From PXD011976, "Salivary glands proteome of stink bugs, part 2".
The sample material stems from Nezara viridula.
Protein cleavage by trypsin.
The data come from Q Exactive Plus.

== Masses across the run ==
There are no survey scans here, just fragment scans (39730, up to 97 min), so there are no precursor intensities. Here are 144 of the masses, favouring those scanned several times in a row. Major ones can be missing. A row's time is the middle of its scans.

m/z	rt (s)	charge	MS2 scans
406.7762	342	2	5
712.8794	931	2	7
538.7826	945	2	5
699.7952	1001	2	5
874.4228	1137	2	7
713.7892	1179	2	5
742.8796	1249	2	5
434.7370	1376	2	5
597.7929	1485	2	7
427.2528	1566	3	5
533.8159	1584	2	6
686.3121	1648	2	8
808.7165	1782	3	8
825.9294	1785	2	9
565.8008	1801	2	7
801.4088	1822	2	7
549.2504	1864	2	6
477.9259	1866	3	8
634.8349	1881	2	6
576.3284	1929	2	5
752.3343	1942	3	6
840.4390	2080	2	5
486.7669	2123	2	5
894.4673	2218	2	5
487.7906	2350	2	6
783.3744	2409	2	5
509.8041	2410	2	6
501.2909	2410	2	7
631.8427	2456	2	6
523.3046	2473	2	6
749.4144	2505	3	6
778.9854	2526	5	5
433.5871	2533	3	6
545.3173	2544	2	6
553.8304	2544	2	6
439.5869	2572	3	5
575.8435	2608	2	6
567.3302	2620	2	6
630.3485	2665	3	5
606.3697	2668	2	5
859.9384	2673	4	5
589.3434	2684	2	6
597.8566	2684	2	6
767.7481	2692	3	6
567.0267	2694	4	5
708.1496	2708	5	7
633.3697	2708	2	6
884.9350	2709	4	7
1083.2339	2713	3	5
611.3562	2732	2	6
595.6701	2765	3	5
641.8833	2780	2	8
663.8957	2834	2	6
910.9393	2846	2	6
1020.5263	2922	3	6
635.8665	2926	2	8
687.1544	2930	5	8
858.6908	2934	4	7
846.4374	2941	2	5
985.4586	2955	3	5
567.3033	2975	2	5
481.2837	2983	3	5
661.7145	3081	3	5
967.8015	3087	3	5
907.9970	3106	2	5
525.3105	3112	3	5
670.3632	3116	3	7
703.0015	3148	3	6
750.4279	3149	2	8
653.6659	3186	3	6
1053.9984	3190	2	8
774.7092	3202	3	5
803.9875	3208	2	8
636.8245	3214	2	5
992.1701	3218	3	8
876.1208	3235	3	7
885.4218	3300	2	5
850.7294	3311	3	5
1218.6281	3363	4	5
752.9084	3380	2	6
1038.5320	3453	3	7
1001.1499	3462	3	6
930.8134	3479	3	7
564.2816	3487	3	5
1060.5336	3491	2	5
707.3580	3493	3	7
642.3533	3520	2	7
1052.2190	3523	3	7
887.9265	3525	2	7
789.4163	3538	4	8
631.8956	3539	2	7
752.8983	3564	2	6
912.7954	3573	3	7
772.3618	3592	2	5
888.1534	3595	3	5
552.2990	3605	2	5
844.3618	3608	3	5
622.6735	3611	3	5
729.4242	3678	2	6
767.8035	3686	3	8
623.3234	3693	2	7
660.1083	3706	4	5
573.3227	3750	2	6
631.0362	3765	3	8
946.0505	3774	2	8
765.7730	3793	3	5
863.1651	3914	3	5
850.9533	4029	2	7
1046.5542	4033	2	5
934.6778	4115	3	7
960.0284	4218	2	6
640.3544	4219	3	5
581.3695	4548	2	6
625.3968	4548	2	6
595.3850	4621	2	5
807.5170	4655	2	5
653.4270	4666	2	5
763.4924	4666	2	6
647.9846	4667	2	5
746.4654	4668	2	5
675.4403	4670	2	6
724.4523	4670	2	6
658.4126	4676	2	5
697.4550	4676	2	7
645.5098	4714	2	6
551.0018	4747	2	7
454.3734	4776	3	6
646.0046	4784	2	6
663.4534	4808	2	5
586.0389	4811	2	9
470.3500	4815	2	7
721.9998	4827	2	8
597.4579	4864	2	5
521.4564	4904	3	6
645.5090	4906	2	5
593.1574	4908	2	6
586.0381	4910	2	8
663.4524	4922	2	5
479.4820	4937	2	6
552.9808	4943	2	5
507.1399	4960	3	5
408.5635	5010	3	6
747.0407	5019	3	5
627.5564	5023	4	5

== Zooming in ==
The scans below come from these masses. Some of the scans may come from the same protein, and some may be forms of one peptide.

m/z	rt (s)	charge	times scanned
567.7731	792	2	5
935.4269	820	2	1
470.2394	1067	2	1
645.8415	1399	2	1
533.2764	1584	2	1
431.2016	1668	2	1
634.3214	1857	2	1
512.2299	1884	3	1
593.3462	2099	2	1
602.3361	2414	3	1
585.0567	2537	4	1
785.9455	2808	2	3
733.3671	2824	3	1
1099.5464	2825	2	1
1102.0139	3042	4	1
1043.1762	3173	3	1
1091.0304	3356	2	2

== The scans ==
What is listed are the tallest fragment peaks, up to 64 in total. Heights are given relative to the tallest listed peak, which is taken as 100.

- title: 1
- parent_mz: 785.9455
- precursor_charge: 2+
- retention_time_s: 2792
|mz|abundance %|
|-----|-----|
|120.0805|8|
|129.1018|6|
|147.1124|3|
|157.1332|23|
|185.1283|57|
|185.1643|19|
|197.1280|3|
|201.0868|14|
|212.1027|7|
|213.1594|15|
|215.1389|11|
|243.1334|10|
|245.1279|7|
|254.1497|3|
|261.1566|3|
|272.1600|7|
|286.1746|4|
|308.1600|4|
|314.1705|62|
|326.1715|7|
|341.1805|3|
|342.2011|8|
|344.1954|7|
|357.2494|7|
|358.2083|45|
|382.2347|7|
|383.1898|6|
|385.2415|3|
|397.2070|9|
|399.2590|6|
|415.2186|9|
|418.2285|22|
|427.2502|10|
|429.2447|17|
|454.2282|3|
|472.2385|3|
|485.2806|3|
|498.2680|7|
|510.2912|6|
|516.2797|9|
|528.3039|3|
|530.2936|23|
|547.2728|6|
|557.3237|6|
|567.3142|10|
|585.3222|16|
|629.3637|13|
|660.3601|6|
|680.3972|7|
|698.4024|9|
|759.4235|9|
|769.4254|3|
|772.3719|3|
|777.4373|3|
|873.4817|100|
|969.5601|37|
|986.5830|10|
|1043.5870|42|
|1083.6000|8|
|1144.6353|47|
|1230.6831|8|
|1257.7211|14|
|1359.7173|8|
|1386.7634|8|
Marked peaks: 120.0805 (immonium F), 129.1018 (y1-H2O), 147.1124 (y1), 157.1332 (a2), 185.1283 (b2), 197.1280 (int LT-H2O), 201.0868 (int AE), 212.1027 (int PN), 215.1389 (int LT), 243.1334 (int EL), 245.1279 (int PF), 254.1497 (int LTG-H2O), 261.1566 (y2), 272.1600 (int LTG), 286.1746 (a3), 314.1705 (b3), 341.1805 (y3-NH3), 344.1954 (int PFV), 358.2083 (y3), 385.2415 (int LTGL), 399.2590 (a4), 415.2186 (int AELT), 427.2502 (b4), 429.2447 (y4), 510.2912 (b5-H2O), 516.2797 (int PFVTA), 528.3039 (b5), 530.2936 (y5), 567.3142 (b6-H2O), 585.3222 (b6), 629.3637 (y6), 680.3972 (b7-H2O), 698.4024 (b7), 777.4373 (prec-NH3^2), 873.4817 (y8), 1043.5870 (y10), 1144.6353 (y11), 1257.7211 (y12), 1386.7634 (y13)
Proposed peptides:
1. IAELTGLPFVTAPNK (almost certain)

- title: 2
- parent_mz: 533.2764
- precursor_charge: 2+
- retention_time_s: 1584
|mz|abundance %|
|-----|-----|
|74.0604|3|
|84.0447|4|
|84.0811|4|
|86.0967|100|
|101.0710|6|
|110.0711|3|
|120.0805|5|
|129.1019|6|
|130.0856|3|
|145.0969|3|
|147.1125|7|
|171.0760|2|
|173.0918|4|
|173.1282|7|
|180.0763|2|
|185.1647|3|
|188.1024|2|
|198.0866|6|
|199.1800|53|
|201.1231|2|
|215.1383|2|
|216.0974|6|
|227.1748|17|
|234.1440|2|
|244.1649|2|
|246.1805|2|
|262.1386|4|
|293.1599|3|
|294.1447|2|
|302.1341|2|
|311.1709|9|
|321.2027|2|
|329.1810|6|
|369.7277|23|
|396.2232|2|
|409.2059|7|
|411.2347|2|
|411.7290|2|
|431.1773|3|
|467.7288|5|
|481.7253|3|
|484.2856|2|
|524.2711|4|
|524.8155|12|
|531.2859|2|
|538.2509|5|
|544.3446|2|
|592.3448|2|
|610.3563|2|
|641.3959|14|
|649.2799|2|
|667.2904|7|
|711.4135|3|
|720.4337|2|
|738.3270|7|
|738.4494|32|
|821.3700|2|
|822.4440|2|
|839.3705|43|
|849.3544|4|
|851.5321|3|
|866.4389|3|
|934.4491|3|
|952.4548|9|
Marked peaks: 74.0604 (immonium T), 84.0447 (immonium E-H2O), 84.0811 (immonium K-NH3), 86.0967 (immonium L/I), 120.0805 (immonium F), 129.1019 (y1-H2O), 130.0856 (y1-NH3), 145.0969 (int TA-CO), 147.1125 (y1), 173.0918 (int TA), 199.1800 (a2), 215.1383 (int LT), 227.1748 (b2), 262.1386 (y2), 302.1341 (int TAE), 409.2059 (y3), 431.1773 (int TAEE), 467.7288 (y8-H2O^2), 524.2711 (prec-H2O^2), 538.2509 (y4), 649.2799 (y5-H2O), 667.2904 (y5), 738.3270 (y6), 821.3700 (y7-H2O), 839.3705 (y7), 934.4491 (y8-H2O), 952.4548 (y8)
Proposed peptides:
1. ILTAEEFDK (almost certain)
Probably mixed in: QSLPPGLQVK, 2+, precursor 533.82. Ions: 216.0974 (b2), 246.1805 (y2), 329.1810 (b3), 544.3446 (y5), 641.3959 (y6), 738.4494 (y7), 851.5321 (y8)

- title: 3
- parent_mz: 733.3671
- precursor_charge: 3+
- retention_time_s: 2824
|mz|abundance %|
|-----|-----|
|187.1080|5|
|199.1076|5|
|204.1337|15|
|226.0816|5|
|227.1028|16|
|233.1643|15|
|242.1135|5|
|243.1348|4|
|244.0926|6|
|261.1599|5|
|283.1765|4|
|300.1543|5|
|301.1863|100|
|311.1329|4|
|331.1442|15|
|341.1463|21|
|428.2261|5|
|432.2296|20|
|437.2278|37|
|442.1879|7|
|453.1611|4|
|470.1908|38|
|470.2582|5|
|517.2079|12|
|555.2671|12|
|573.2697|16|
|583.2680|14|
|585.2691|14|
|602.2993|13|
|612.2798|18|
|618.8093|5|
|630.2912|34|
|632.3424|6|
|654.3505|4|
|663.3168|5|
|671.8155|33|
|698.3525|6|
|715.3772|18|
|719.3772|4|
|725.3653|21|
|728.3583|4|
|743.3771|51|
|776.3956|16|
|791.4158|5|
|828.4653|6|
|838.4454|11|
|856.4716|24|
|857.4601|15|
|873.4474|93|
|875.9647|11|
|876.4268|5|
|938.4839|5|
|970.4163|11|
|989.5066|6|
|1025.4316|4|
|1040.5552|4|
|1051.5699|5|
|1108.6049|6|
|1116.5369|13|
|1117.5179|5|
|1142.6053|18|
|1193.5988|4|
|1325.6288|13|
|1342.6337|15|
Marked peaks: 187.1080 (y2-NH3), 199.1076 (int PE-CO), 204.1337 (y2), 226.0816 (int EN-H2O), 227.1028 (int PE), 242.1135 (int PGS), 243.1348 (int EL), 244.0926 (int EN), 283.1765 (y3-H2O), 300.1543 (int LGE), 301.1863 (y3), 331.1442 (b3), 341.1463 (int PEN), 428.2261 (y9-H2O^2), 432.2296 (y4), 437.2278 (y9^2), 470.1908 (int PENE), 517.2079 (b5), 573.2697 (int PGSSIM), 602.2993 (a6), 612.2798 (b6-H2O), 630.2912 (b6), 632.3424 (y6), 671.8155 (y13^2), 715.3772 (a7), 719.3772 (y7), 725.3653 (b7-H2O), 728.3583 (y14^2), 743.3771 (b7), 776.3956 (y8), 828.4653 (a8), 838.4454 (b8-H2O), 856.4716 (b8), 873.4474 (y9), 1116.5369 (y11), 1325.6288 (b12), 1342.6337 (y13)
Proposed peptides:
1. C(cam)GLGELILPENEPGSSIMPGK (almost certain)

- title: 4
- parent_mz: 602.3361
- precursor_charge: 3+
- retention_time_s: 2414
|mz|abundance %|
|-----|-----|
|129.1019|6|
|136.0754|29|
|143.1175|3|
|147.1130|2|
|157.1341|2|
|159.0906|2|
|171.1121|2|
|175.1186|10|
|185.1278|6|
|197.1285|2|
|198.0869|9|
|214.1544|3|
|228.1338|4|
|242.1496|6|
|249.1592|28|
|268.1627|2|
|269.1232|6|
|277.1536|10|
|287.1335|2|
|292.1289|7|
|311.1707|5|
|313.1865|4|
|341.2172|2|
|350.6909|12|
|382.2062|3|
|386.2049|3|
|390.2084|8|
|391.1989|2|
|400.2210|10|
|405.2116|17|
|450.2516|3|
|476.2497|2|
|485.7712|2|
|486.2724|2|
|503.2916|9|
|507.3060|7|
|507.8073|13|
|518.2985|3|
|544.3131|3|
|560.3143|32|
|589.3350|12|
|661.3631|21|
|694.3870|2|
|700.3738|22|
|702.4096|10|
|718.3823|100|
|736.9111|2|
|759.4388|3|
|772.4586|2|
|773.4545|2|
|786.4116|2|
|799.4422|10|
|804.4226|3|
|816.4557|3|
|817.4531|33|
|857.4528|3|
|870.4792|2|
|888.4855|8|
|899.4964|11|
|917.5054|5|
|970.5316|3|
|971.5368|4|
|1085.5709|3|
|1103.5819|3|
Marked peaks: 136.0754 (immonium Y), 143.1175 (int LG-CO), 157.1341 (int LA-CO), 171.1121 (int LG), 175.1186 (y1), 185.1278 (int LA), 214.1544 (int QL-CO), 228.1338 (int LN), 242.1496 (int QL), 249.1592 (a2), 277.1536 (b2), 287.1335 (int GGTA), 292.1289 (int YQ), 313.1865 (int QLA), 350.6909 (y7-H2O^2), 386.2049 (int TGLN), 390.2084 (y3), 400.2210 (y8-H2O^2), 405.2116 (b3), 476.2497 (int YQLA), 503.2916 (y4), 518.2985 (b4), 560.3143 (y5), 589.3350 (b5), 661.3631 (y6), 700.3738 (y7-H2O), 702.4096 (b6), 718.3823 (y7), 759.4388 (b7), 816.4557 (b8), 817.4531 (y8), 870.4792 (y9-H2O), 888.4855 (y9), 899.4964 (b9-H2O), 917.5054 (b9), 970.5316 (b10-H2O), 971.5368 (b10-H2O M+1), 1085.5709 (y12-H2O), 1103.5819 (y12)
Proposed peptides:
1. LYQLALGGTAVGTGLNTR (almost certain)

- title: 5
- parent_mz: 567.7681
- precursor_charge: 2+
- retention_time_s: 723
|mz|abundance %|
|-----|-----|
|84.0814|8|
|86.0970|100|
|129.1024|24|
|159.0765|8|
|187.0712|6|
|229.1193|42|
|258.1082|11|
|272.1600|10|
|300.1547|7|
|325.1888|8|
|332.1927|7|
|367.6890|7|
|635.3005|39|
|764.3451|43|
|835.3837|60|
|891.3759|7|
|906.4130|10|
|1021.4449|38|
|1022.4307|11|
Marked peaks: 84.0814 (immonium K-NH3), 86.0970 (immonium L/I), 129.1024 (y1-H2O), 229.1193 (b2), 906.4130 (y7), 1021.4449 (y8)
Proposed peptides:
1. IDDC(cam)HYAIK (about even)

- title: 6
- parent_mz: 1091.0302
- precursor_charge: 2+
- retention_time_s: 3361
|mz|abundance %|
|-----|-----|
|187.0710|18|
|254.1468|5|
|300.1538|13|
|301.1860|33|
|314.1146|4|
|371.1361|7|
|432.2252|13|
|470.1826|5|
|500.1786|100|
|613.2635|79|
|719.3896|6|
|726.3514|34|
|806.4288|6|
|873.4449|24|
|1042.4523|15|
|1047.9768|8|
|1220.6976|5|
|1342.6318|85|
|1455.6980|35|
Compared with scan 3, the neutral mass is about 17.03 Da lighter. Recurring here: scan 3's y3, y4, y9 and y13. Shifted by that mass: scan 3's b3 to 314.1146, b5 to 500.1786, b6 to 613.2635, b7 to 726.3514.
Marked peaks: 187.0710 (int GE), 300.1538 (int LGE), 301.1860 (y3), 314.1146 (b3), 371.1361 (b4), 432.2252 (y4), 470.1826 (int PENE), 500.1786 (b5), 613.2635 (b6), 726.3514 (b7), 873.4449 (y9), 1342.6318 (y13), 1455.6980 (y14)
Proposed peptides:
1. C(pyrocam)GLGELILPENEPGSSIMPGK (more likely than not)

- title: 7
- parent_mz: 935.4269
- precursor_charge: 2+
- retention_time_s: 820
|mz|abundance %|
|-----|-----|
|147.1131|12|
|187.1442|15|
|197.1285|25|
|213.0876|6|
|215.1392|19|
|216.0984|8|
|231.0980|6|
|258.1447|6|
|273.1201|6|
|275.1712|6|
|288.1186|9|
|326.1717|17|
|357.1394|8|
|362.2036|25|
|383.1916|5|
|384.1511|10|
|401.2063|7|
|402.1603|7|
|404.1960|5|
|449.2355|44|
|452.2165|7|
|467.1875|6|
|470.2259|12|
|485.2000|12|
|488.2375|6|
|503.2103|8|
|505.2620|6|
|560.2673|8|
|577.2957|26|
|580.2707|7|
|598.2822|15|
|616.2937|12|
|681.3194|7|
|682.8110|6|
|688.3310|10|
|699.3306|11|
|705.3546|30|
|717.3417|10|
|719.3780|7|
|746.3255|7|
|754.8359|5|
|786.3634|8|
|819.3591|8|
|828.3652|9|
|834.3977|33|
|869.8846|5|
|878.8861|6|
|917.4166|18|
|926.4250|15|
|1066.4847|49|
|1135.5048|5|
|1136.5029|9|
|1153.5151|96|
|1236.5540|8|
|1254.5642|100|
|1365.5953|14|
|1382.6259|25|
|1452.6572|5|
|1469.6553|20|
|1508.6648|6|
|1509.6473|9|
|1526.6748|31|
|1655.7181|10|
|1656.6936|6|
Marked peaks: -
Proposed peptides: not identified

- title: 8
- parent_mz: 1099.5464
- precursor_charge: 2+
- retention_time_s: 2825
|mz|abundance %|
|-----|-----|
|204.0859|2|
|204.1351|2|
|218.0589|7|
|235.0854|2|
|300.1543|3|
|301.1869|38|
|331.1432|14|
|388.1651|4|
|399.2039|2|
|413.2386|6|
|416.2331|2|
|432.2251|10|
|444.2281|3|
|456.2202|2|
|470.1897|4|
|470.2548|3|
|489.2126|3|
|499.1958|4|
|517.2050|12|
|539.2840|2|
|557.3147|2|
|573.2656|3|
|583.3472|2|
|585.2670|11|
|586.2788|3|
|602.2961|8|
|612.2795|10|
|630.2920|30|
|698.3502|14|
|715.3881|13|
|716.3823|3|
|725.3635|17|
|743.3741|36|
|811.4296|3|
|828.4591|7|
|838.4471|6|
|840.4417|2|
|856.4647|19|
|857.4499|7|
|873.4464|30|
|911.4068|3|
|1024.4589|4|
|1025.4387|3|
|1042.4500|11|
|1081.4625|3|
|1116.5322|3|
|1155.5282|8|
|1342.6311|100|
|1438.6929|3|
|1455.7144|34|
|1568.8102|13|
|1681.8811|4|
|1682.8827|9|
Same neutral mass as scan 3, in a different charge state and at about the same time. Shared peaks include that scan's b7, b8, y2, y3, y4, y9, y11 and y13.
Marked peaks: 204.1351 (y2), 218.0589 (b2), 300.1543 (int LGE), 301.1869 (y3), 331.1432 (b3), 388.1651 (b4), 399.2039 (int IMPG), 413.2386 (int LGEL), 432.2251 (y4), 470.1897 (int PENE), 489.2126 (a5), 499.1958 (b5-H2O), 517.2050 (b5), 573.2656 (int PGSSIM), 602.2961 (a6), 612.2795 (b6-H2O), 630.2920 (b6), 725.3635 (b7-H2O), 743.3741 (b7), 828.4591 (a8), 838.4471 (b8-H2O), 856.4647 (b8), 873.4464 (y9), 1116.5322 (y11), 1342.6311 (y13), 1438.6929 (y14-NH3), 1455.7144 (y14), 1568.8102 (y15), 1681.8811 (y16)
Proposed peptides:
1. C(cam)GLGELILPENEPGSSIMPGK (almost certain)

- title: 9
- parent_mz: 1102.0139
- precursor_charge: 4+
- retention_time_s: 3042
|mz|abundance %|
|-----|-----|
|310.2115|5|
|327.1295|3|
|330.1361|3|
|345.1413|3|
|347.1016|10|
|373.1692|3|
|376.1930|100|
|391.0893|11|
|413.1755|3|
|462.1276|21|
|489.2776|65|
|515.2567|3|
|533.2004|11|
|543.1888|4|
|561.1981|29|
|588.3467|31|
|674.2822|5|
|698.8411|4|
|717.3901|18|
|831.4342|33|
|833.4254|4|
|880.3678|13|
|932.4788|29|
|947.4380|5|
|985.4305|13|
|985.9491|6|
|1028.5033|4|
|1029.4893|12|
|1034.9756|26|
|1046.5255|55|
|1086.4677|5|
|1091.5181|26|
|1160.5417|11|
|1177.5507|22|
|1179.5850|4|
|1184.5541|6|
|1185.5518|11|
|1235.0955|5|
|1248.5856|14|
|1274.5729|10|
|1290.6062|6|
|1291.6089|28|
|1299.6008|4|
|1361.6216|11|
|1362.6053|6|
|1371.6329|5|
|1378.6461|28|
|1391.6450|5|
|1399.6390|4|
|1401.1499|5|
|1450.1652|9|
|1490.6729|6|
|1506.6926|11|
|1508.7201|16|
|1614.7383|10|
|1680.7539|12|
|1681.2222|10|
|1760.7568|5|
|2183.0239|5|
Marked peaks: 310.2115 (int PLV), 327.1295 (int TNE-H2O), 345.1413 (int TNE), 347.1016 (b3), 373.1692 (int ISGD), 376.1930 (y3), 391.0893 (int C(cam)DD), 462.1276 (b4), 489.2776 (y4), 515.2567 (y9-NH3^2), 533.2004 (a5), 543.1888 (b5-H2O), 561.1981 (b5), 588.3467 (y5), 674.2822 (b6), 717.3901 (y6), 831.4342 (y7), 880.3678 (b15^2), 932.4788 (y8), 985.4305 (b17^2), 1028.5033 (y9-H2O), 1029.4893 (y9-NH3), 1034.9756 (b18^2), 1046.5255 (y9), 1091.5181 (b19^2), 1160.5417 (y10-NH3), 1177.5507 (y10), 1184.5541 (b20^2), 1248.5856 (b21^2), 1274.5729 (y11-NH3), 1290.6062 (b22-NH3^2), 1291.6089 (y11), 1361.6216 (y12-NH3), 1362.6053 (b24-NH3^2), 1378.6461 (y12), 1399.6390 (b25^2), 1450.1652 (b26^2), 1506.6926 (y13), 1614.7383 (b29^2)
Proposed peptides:
1. AC(cam)DDVISGDLYHEHFPLVIWQTGSGTQSNMNTNEVISNR (almost certain)

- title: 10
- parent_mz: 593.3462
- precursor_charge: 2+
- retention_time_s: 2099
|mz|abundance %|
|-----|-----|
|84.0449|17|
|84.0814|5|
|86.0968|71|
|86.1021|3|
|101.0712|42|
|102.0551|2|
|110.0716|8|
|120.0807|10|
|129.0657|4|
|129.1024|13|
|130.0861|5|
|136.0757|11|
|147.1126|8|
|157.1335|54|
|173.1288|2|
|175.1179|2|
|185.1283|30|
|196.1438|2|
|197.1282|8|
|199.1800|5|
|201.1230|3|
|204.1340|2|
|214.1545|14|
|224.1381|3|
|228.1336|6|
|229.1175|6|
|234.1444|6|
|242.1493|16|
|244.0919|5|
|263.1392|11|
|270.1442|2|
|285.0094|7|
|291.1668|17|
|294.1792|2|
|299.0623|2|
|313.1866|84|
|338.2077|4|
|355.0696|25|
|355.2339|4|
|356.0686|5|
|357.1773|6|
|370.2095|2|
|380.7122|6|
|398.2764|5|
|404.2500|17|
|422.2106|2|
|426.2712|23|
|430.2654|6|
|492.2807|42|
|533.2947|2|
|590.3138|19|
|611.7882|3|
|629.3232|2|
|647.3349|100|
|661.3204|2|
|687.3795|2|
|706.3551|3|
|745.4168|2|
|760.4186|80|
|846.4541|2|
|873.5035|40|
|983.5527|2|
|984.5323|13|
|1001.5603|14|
Marked peaks: 84.0449 (immonium E-H2O), 84.0814 (immonium K-NH3), 86.0968 (immonium L/I), 101.0712 (immonium Q), 102.0551 (immonium E), 129.1024 (y1-H2O), 130.0861 (y1-NH3), 147.1126 (y1), 157.1335 (a2), 185.1283 (b2), 214.1545 (int IQ-CO), 228.1336 (int LGG), 234.1444 (y2), 242.1493 (int IQ), 244.0919 (int GGE), 291.1668 (y3), 313.1866 (b3), 355.2339 (int IQI), 357.1773 (int LGGE), 380.7122 (y8^2), 398.2764 (a4), 404.2500 (y4), 426.2712 (b4), 492.2807 (y10-H2O^2), 533.2947 (y5), 590.3138 (y6), 629.3232 (y7-H2O), 647.3349 (y7), 760.4186 (y8), 873.5035 (y9), 983.5527 (y10-H2O), 984.5323 (y10-NH3), 1001.5603 (y10)
Proposed peptides:
1. AIQILGGELGSK (almost certain)

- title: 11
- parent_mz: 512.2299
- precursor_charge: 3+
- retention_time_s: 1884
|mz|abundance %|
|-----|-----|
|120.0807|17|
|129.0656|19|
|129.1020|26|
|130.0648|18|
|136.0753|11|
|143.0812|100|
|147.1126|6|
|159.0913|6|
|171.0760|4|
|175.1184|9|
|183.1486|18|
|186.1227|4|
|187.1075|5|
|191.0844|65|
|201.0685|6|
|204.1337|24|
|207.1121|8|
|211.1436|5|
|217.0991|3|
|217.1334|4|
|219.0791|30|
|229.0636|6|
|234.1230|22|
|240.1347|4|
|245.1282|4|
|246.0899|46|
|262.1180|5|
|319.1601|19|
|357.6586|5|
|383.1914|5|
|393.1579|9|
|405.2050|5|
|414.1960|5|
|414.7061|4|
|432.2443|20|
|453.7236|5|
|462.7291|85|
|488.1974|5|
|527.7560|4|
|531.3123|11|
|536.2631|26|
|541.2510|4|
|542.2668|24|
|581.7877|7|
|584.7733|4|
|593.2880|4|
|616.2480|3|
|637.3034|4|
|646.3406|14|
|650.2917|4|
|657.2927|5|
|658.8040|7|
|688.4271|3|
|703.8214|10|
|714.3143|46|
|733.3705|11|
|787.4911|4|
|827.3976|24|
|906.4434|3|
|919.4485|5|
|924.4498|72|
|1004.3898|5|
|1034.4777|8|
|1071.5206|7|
Marked peaks: 120.0807 (immonium F), 175.1184 (y1), 183.1486 (int PI-CO), 191.0844 (a2), 201.0685 (b2-H2O), 211.1436 (int PI), 217.1334 (int FP-CO), 219.0791 (b2), 234.1230 (int NF-CO), 245.1282 (int FP), 246.0899 (int MN), 262.1180 (int NF), 357.6586 (y6^2), 383.1914 (int PIGD), 393.1579 (int MNF), 405.2050 (y3), 453.7236 (y8-H2O^2), 462.7291 (y8^2), 536.2631 (y9^2), 542.2668 (y4), 584.7733 (y10-NH3^2), 593.2880 (y10^2), 650.2917 (y11-NH3^2), 657.2927 (y5), 658.8040 (y11^2), 714.3143 (y6), 827.3976 (y7), 906.4434 (y8-H2O), 924.4498 (y8), 1071.5206 (y9)
Proposed peptides:
1. SMMNFPIGDHTER (almost certain)

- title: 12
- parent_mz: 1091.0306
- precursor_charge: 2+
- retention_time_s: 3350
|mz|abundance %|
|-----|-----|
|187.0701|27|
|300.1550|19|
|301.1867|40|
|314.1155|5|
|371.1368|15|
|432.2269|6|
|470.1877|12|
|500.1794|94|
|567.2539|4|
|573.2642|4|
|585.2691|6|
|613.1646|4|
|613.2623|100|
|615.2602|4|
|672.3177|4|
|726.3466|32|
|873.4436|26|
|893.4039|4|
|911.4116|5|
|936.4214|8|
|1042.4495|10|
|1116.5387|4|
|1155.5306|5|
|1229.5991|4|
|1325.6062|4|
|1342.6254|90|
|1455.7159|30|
Compared with scan 8, the neutral mass is about 17.03 Da lighter. Shared peaks include scan 8's y3, y4, y9, y11, y13 and y14. Moved by the same mass: scan 8's b3 to 314.1155, b4 to 371.1368, b5 to 500.1794, b6 to 613.2623, b7 to 726.3466.
Marked peaks: 187.0701 (int GE), 300.1550 (int LGE), 301.1867 (y3), 314.1155 (b3), 371.1368 (b4), 432.2269 (y4), 470.1877 (int PENE), 500.1794 (b5), 573.2642 (int PGSSIM), 585.2691 (a6), 613.2623 (b6), 726.3466 (b7), 873.4436 (y9), 1116.5387 (y11), 1325.6062 (y13-NH3), 1342.6254 (y13), 1455.7159 (y14)
Proposed peptides:
1. C(pyrocam)GLGELILPENEPGSSIMPGK (more likely than not)

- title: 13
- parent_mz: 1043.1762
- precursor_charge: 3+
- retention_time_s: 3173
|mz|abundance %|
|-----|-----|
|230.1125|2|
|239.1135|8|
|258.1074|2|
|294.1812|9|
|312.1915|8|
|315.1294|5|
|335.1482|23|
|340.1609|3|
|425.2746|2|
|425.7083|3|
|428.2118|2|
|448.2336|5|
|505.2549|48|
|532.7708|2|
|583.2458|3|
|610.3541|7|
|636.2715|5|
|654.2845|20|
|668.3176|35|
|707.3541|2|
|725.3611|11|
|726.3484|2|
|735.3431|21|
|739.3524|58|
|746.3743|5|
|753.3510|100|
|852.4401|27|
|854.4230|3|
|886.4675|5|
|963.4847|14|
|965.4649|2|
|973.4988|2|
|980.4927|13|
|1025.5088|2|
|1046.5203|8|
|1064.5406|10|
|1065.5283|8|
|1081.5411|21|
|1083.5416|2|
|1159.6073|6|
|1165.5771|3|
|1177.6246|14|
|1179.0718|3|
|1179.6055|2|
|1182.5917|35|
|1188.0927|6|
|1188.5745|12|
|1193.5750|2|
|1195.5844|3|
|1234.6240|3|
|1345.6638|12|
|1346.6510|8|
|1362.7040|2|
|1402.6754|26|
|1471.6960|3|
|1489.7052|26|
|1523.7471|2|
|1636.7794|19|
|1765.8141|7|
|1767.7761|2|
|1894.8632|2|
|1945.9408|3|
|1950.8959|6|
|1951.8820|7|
Marked peaks: 230.1125 (int TQ), 239.1135 (b2), 258.1074 (int QE), 294.1812 (int PLT-H2O), 312.1915 (int PLT), 315.1294 (int QDA), 335.1482 (y2), 340.1609 (b3), 425.2746 (int PLTL), 425.7083 (b8^2), 428.2118 (int LGQE), 448.2336 (y3), 505.2549 (y4), 532.7708 (b10^2), 583.2458 (b5), 610.3541 (int PLTLGQ), 636.2715 (b6-H2O), 654.2845 (b6), 668.3176 (y5), 725.3611 (a7), 735.3431 (b7-H2O), 739.3524 (y6), 746.3743 (b14^2), 753.3510 (b7), 852.4401 (y7), 854.4230 (b16-H2O^2), 963.4847 (b9), 980.4927 (y8), 1046.5203 (b10-H2O), 1064.5406 (b10), 1081.5411 (y9), 1159.6073 (b11-H2O), 1165.5771 (y10-NH3), 1177.6246 (b11), 1179.0718 (y21-H2O^2), 1182.5917 (y10), 1188.0927 (y21^2), 1234.6240 (b12), 1345.6638 (y11), 1362.7040 (b13), 1402.6754 (y12), 1471.6960 (y13-H2O), 1489.7052 (y13), 1636.7794 (y14), 1765.8141 (y15), 1945.9408 (b18), 1950.8959 (y17)
Proposed peptides:
1. THTQDAVPLTLGQEFSGYTTQIAYGIC(cam)R (almost certain)

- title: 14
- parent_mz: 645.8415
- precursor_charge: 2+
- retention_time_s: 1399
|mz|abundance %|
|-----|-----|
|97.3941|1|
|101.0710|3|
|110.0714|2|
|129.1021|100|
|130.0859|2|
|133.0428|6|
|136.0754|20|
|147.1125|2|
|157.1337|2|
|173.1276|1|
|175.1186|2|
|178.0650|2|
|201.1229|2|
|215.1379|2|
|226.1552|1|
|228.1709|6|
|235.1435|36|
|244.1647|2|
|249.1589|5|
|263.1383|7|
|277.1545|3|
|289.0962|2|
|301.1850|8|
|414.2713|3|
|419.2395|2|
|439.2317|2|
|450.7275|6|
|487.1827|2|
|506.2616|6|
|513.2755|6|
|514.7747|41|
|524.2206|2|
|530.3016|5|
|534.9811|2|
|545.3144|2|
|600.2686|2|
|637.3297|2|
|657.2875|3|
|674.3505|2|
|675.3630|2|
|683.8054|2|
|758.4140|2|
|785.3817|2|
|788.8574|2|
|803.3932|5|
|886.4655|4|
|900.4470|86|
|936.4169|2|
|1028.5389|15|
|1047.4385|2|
Marked peaks: 129.1021 (y1-H2O), 130.0859 (y1-NH3), 136.0754 (immonium Y), 147.1125 (y1), 226.1552 (y2-H2O), 228.1709 (int VK), 235.1435 (a2), 244.1647 (y2), 263.1383 (b2), 301.1850 (y3), 414.2713 (y4), 450.7275 (y8^2), 487.1827 (int PEEM), 506.2616 (y9-NH3^2), 514.7747 (y9^2), 545.3144 (y5), 600.2686 (int PEEML), 637.3297 (prec-NH3^2), 657.2875 (int PEEMLG), 674.3505 (y6), 785.3817 (y7-H2O), 803.3932 (y7), 900.4470 (y8), 1028.5389 (y9)
Proposed peptides:
1. YVKPEEMLGPK (almost certain)

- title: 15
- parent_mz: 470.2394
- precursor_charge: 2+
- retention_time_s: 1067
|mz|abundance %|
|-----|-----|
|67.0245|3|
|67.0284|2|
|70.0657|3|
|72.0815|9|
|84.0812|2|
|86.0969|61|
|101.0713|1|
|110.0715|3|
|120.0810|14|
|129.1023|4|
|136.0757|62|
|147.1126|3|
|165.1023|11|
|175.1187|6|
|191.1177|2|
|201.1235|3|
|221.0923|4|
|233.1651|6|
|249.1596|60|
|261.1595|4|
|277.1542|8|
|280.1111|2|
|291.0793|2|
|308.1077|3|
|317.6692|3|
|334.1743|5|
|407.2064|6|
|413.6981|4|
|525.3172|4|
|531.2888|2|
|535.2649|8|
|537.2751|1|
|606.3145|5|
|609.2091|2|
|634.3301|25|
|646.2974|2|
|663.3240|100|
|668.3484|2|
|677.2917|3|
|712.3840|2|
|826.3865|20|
Marked peaks: 86.0969 (immonium L/I), 101.0713 (immonium Q), 136.0757 (immonium Y), 175.1187 (y1), 221.0923 (int YG), 249.1596 (a2), 277.1542 (b2), 334.1743 (b3), 407.2064 (y3), 413.6981 (y7^2), 535.2649 (y4), 646.2974 (y6-NH3), 663.3240 (y6), 826.3865 (y7)
Proposed peptides:
1. LYGAQTMR (almost certain)

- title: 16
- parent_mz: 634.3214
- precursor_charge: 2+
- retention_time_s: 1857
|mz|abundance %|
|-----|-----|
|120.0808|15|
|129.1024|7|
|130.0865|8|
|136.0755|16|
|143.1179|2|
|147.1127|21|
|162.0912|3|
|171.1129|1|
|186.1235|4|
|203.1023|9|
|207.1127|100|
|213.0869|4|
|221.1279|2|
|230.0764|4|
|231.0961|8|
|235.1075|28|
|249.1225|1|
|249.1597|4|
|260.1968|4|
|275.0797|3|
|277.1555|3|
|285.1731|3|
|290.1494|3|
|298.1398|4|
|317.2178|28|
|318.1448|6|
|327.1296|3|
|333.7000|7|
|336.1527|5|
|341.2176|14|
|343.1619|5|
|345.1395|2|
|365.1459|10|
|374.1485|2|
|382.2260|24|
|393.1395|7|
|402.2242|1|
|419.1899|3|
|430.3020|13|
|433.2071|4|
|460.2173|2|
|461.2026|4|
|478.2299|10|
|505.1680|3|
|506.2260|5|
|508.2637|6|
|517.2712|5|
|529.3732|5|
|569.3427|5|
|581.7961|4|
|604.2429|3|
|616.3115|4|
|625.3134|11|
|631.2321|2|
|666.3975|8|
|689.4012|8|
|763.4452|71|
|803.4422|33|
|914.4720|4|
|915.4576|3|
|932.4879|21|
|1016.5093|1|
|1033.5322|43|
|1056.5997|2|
Marked peaks: 120.0808 (immonium F), 129.1024 (y1-H2O), 130.0865 (y1-NH3), 143.1179 (int IG-CO), 147.1127 (y1), 171.1129 (int IG), 203.1023 (int TE-CO), 207.1127 (a2), 213.0869 (int TE-H2O), 221.1279 (int FT-CO), 231.0961 (int TE), 235.1075 (b2), 249.1225 (int FT), 260.1968 (y2), 275.0797 (int NC(cam)), 317.2178 (y3), 318.1448 (b3-H2O), 327.1296 (int TEN-H2O), 336.1527 (b3), 345.1395 (int TEN), 374.1485 (int NC(cam)V), 402.2242 (y7^2), 430.3020 (y4), 505.1680 (int TENC(cam)), 508.2637 (y9-H2O^2), 517.2712 (y9^2), 529.3732 (y5), 581.7961 (y10-H2O^2), 625.3134 (prec-H2O^2), 689.4012 (y6), 803.4422 (y7), 914.4720 (y8-H2O), 915.4576 (y8-NH3), 932.4879 (y8), 1016.5093 (y9-NH3), 1033.5322 (y9)
Proposed peptides:
1. SFTENC(cam)VIGIK (almost certain)

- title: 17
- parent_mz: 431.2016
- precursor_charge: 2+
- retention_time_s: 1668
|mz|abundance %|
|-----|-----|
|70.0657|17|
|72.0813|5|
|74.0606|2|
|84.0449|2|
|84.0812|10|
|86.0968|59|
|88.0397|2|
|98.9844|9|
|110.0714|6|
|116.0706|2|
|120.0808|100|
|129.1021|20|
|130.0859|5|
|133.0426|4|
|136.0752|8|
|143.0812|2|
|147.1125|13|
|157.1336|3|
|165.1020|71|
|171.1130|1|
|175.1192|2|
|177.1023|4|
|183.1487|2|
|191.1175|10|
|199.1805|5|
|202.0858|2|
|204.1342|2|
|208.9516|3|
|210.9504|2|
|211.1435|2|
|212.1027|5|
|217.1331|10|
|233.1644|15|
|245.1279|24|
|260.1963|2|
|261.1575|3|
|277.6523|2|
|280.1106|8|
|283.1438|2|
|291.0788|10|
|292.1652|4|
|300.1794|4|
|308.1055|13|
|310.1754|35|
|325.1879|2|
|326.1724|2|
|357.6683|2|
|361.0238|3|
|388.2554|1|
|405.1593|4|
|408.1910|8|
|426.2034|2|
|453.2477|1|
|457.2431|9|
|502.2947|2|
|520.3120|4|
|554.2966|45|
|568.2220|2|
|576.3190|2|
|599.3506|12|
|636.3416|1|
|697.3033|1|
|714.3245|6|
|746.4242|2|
Marked peaks: -
Proposed peptides: no peptide assigned

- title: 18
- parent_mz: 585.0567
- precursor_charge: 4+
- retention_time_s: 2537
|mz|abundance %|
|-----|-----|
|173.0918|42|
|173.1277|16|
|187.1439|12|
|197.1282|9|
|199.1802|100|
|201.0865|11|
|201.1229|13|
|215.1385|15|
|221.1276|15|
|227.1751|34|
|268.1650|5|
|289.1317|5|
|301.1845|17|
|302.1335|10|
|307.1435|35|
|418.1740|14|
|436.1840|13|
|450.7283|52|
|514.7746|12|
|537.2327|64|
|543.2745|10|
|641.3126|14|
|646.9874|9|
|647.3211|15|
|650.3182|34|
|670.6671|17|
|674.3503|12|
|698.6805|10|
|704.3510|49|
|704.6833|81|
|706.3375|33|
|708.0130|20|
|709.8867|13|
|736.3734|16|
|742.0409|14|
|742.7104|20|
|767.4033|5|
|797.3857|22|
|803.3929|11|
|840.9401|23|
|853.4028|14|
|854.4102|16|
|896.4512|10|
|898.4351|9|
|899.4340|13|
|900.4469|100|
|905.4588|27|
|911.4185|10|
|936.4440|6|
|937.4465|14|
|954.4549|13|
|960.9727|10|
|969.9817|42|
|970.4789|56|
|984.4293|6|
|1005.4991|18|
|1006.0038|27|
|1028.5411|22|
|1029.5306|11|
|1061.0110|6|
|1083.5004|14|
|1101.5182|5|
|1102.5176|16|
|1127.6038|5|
Relative to scan 14, this peptide measures about 1046.53 Da heavier. The peaks in common include that scan's y3, y6, y7, y8, y8^2, y9 and y9^2.
Marked peaks: 173.0918 (int TA), 187.1439 (int LT-CO), 197.1282 (int LT-H2O), 199.1802 (a2), 201.0865 (int AE), 215.1385 (int LT), 227.1751 (b2), 268.1650 (int LGP), 301.1845 (y3), 302.1335 (int TAE), 450.7283 (y8^2), 514.7746 (y9^2), 646.9874 (y16^3), 647.3211 (y16^3 M+1), 670.6671 (y17^3), 674.3503 (y6), 698.6805 (b18^3), 704.3510 (y18^3), 704.6833 (y18^3 M+1), 709.8867 (y12^2), 742.0409 (y19^3), 767.4033 (y13^2), 803.3929 (y7), 840.9401 (y14^2), 896.4512 (y15-H2O^2), 900.4469 (y8), 905.4588 (y15^2), 960.9727 (y16-H2O^2), 969.9817 (y16^2), 970.4789 (y16^2 M+1), 1005.4991 (y17^2), 1006.0038 (y17^2 M+1), 1028.5411 (y9), 1029.5306 (b9-H2O), 1127.6038 (y10)
Proposed peptides:
1. ILTAEEFDKYVKPEEMLGPK (almost certain)

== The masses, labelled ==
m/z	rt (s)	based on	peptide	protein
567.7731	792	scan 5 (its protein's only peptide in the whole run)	IDDC(cam)HYAIK (only a guess)	non-specific serine/threonine protein kinase (A0A9P0HBU6), if the peptide is right (rests on one peptide)
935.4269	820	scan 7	not assigned	-
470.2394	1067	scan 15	LYGAQTMR	fumarate hydratase (A0A9P0MR44)
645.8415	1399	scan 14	YVKPEEMLGPK	fumarate hydratase (A0A9P0MR44)
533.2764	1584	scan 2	ILTAEEFDK	fumarate hydratase (A0A9P0MR44)
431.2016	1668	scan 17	not assigned	-
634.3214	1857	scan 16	SFTENC(cam)VIGIK	fumarate hydratase (A0A9P0MR44)
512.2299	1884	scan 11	SMMNFPIGDHTER	fumarate hydratase (A0A9P0MR44)
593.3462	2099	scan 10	AIQILGGELGSK	fumarate hydratase (A0A9P0MR44)
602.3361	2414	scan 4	LYQLALGGTAVGTGLNTR	fumarate hydratase (A0A9P0MR44)
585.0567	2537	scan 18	ILTAEEFDKYVKPEEMLGPK	fumarate hydratase (A0A9P0MR44)
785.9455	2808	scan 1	IAELTGLPFVTAPNK	fumarate hydratase (A0A9P0MR44)
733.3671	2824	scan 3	C(cam)GLGELILPENEPGSSIMPGK	fumarate hydratase (A0A9P0MR44)
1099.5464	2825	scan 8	C(cam)GLGELILPENEPGSSIMPGK	fumarate hydratase (A0A9P0MR44)
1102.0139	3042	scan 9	AC(cam)DDVISGDLYHEHFPLVIWQTGSGTQSNMNTNEVISNR	fumarate hydratase (A0A9P0MR44)
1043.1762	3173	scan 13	THTQDAVPLTLGQEFSGYTTQIAYGIC(cam)R	fumarate hydratase (A0A9P0MR44)
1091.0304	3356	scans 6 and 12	C(pyrocam)GLGELILPENEPGSSIMPGK (uncertain)	fumarate hydratase (A0A9P0MR44), if the peptide is right

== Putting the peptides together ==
- Scans 1, 2, 3, 4, 8, 9, 10, 11, 13, 14, 15, 16 and 18: 12 peptides of fumarate hydratase (NEZAVI_LOCUS10569, A0A9P0MR44). These scans cover residues 62-82, 118-168, 230-257, 265-282, 293-307, 347-367, 425-435 and 487-506 of its 506 residues. Scans 6 and 12 may belong here too.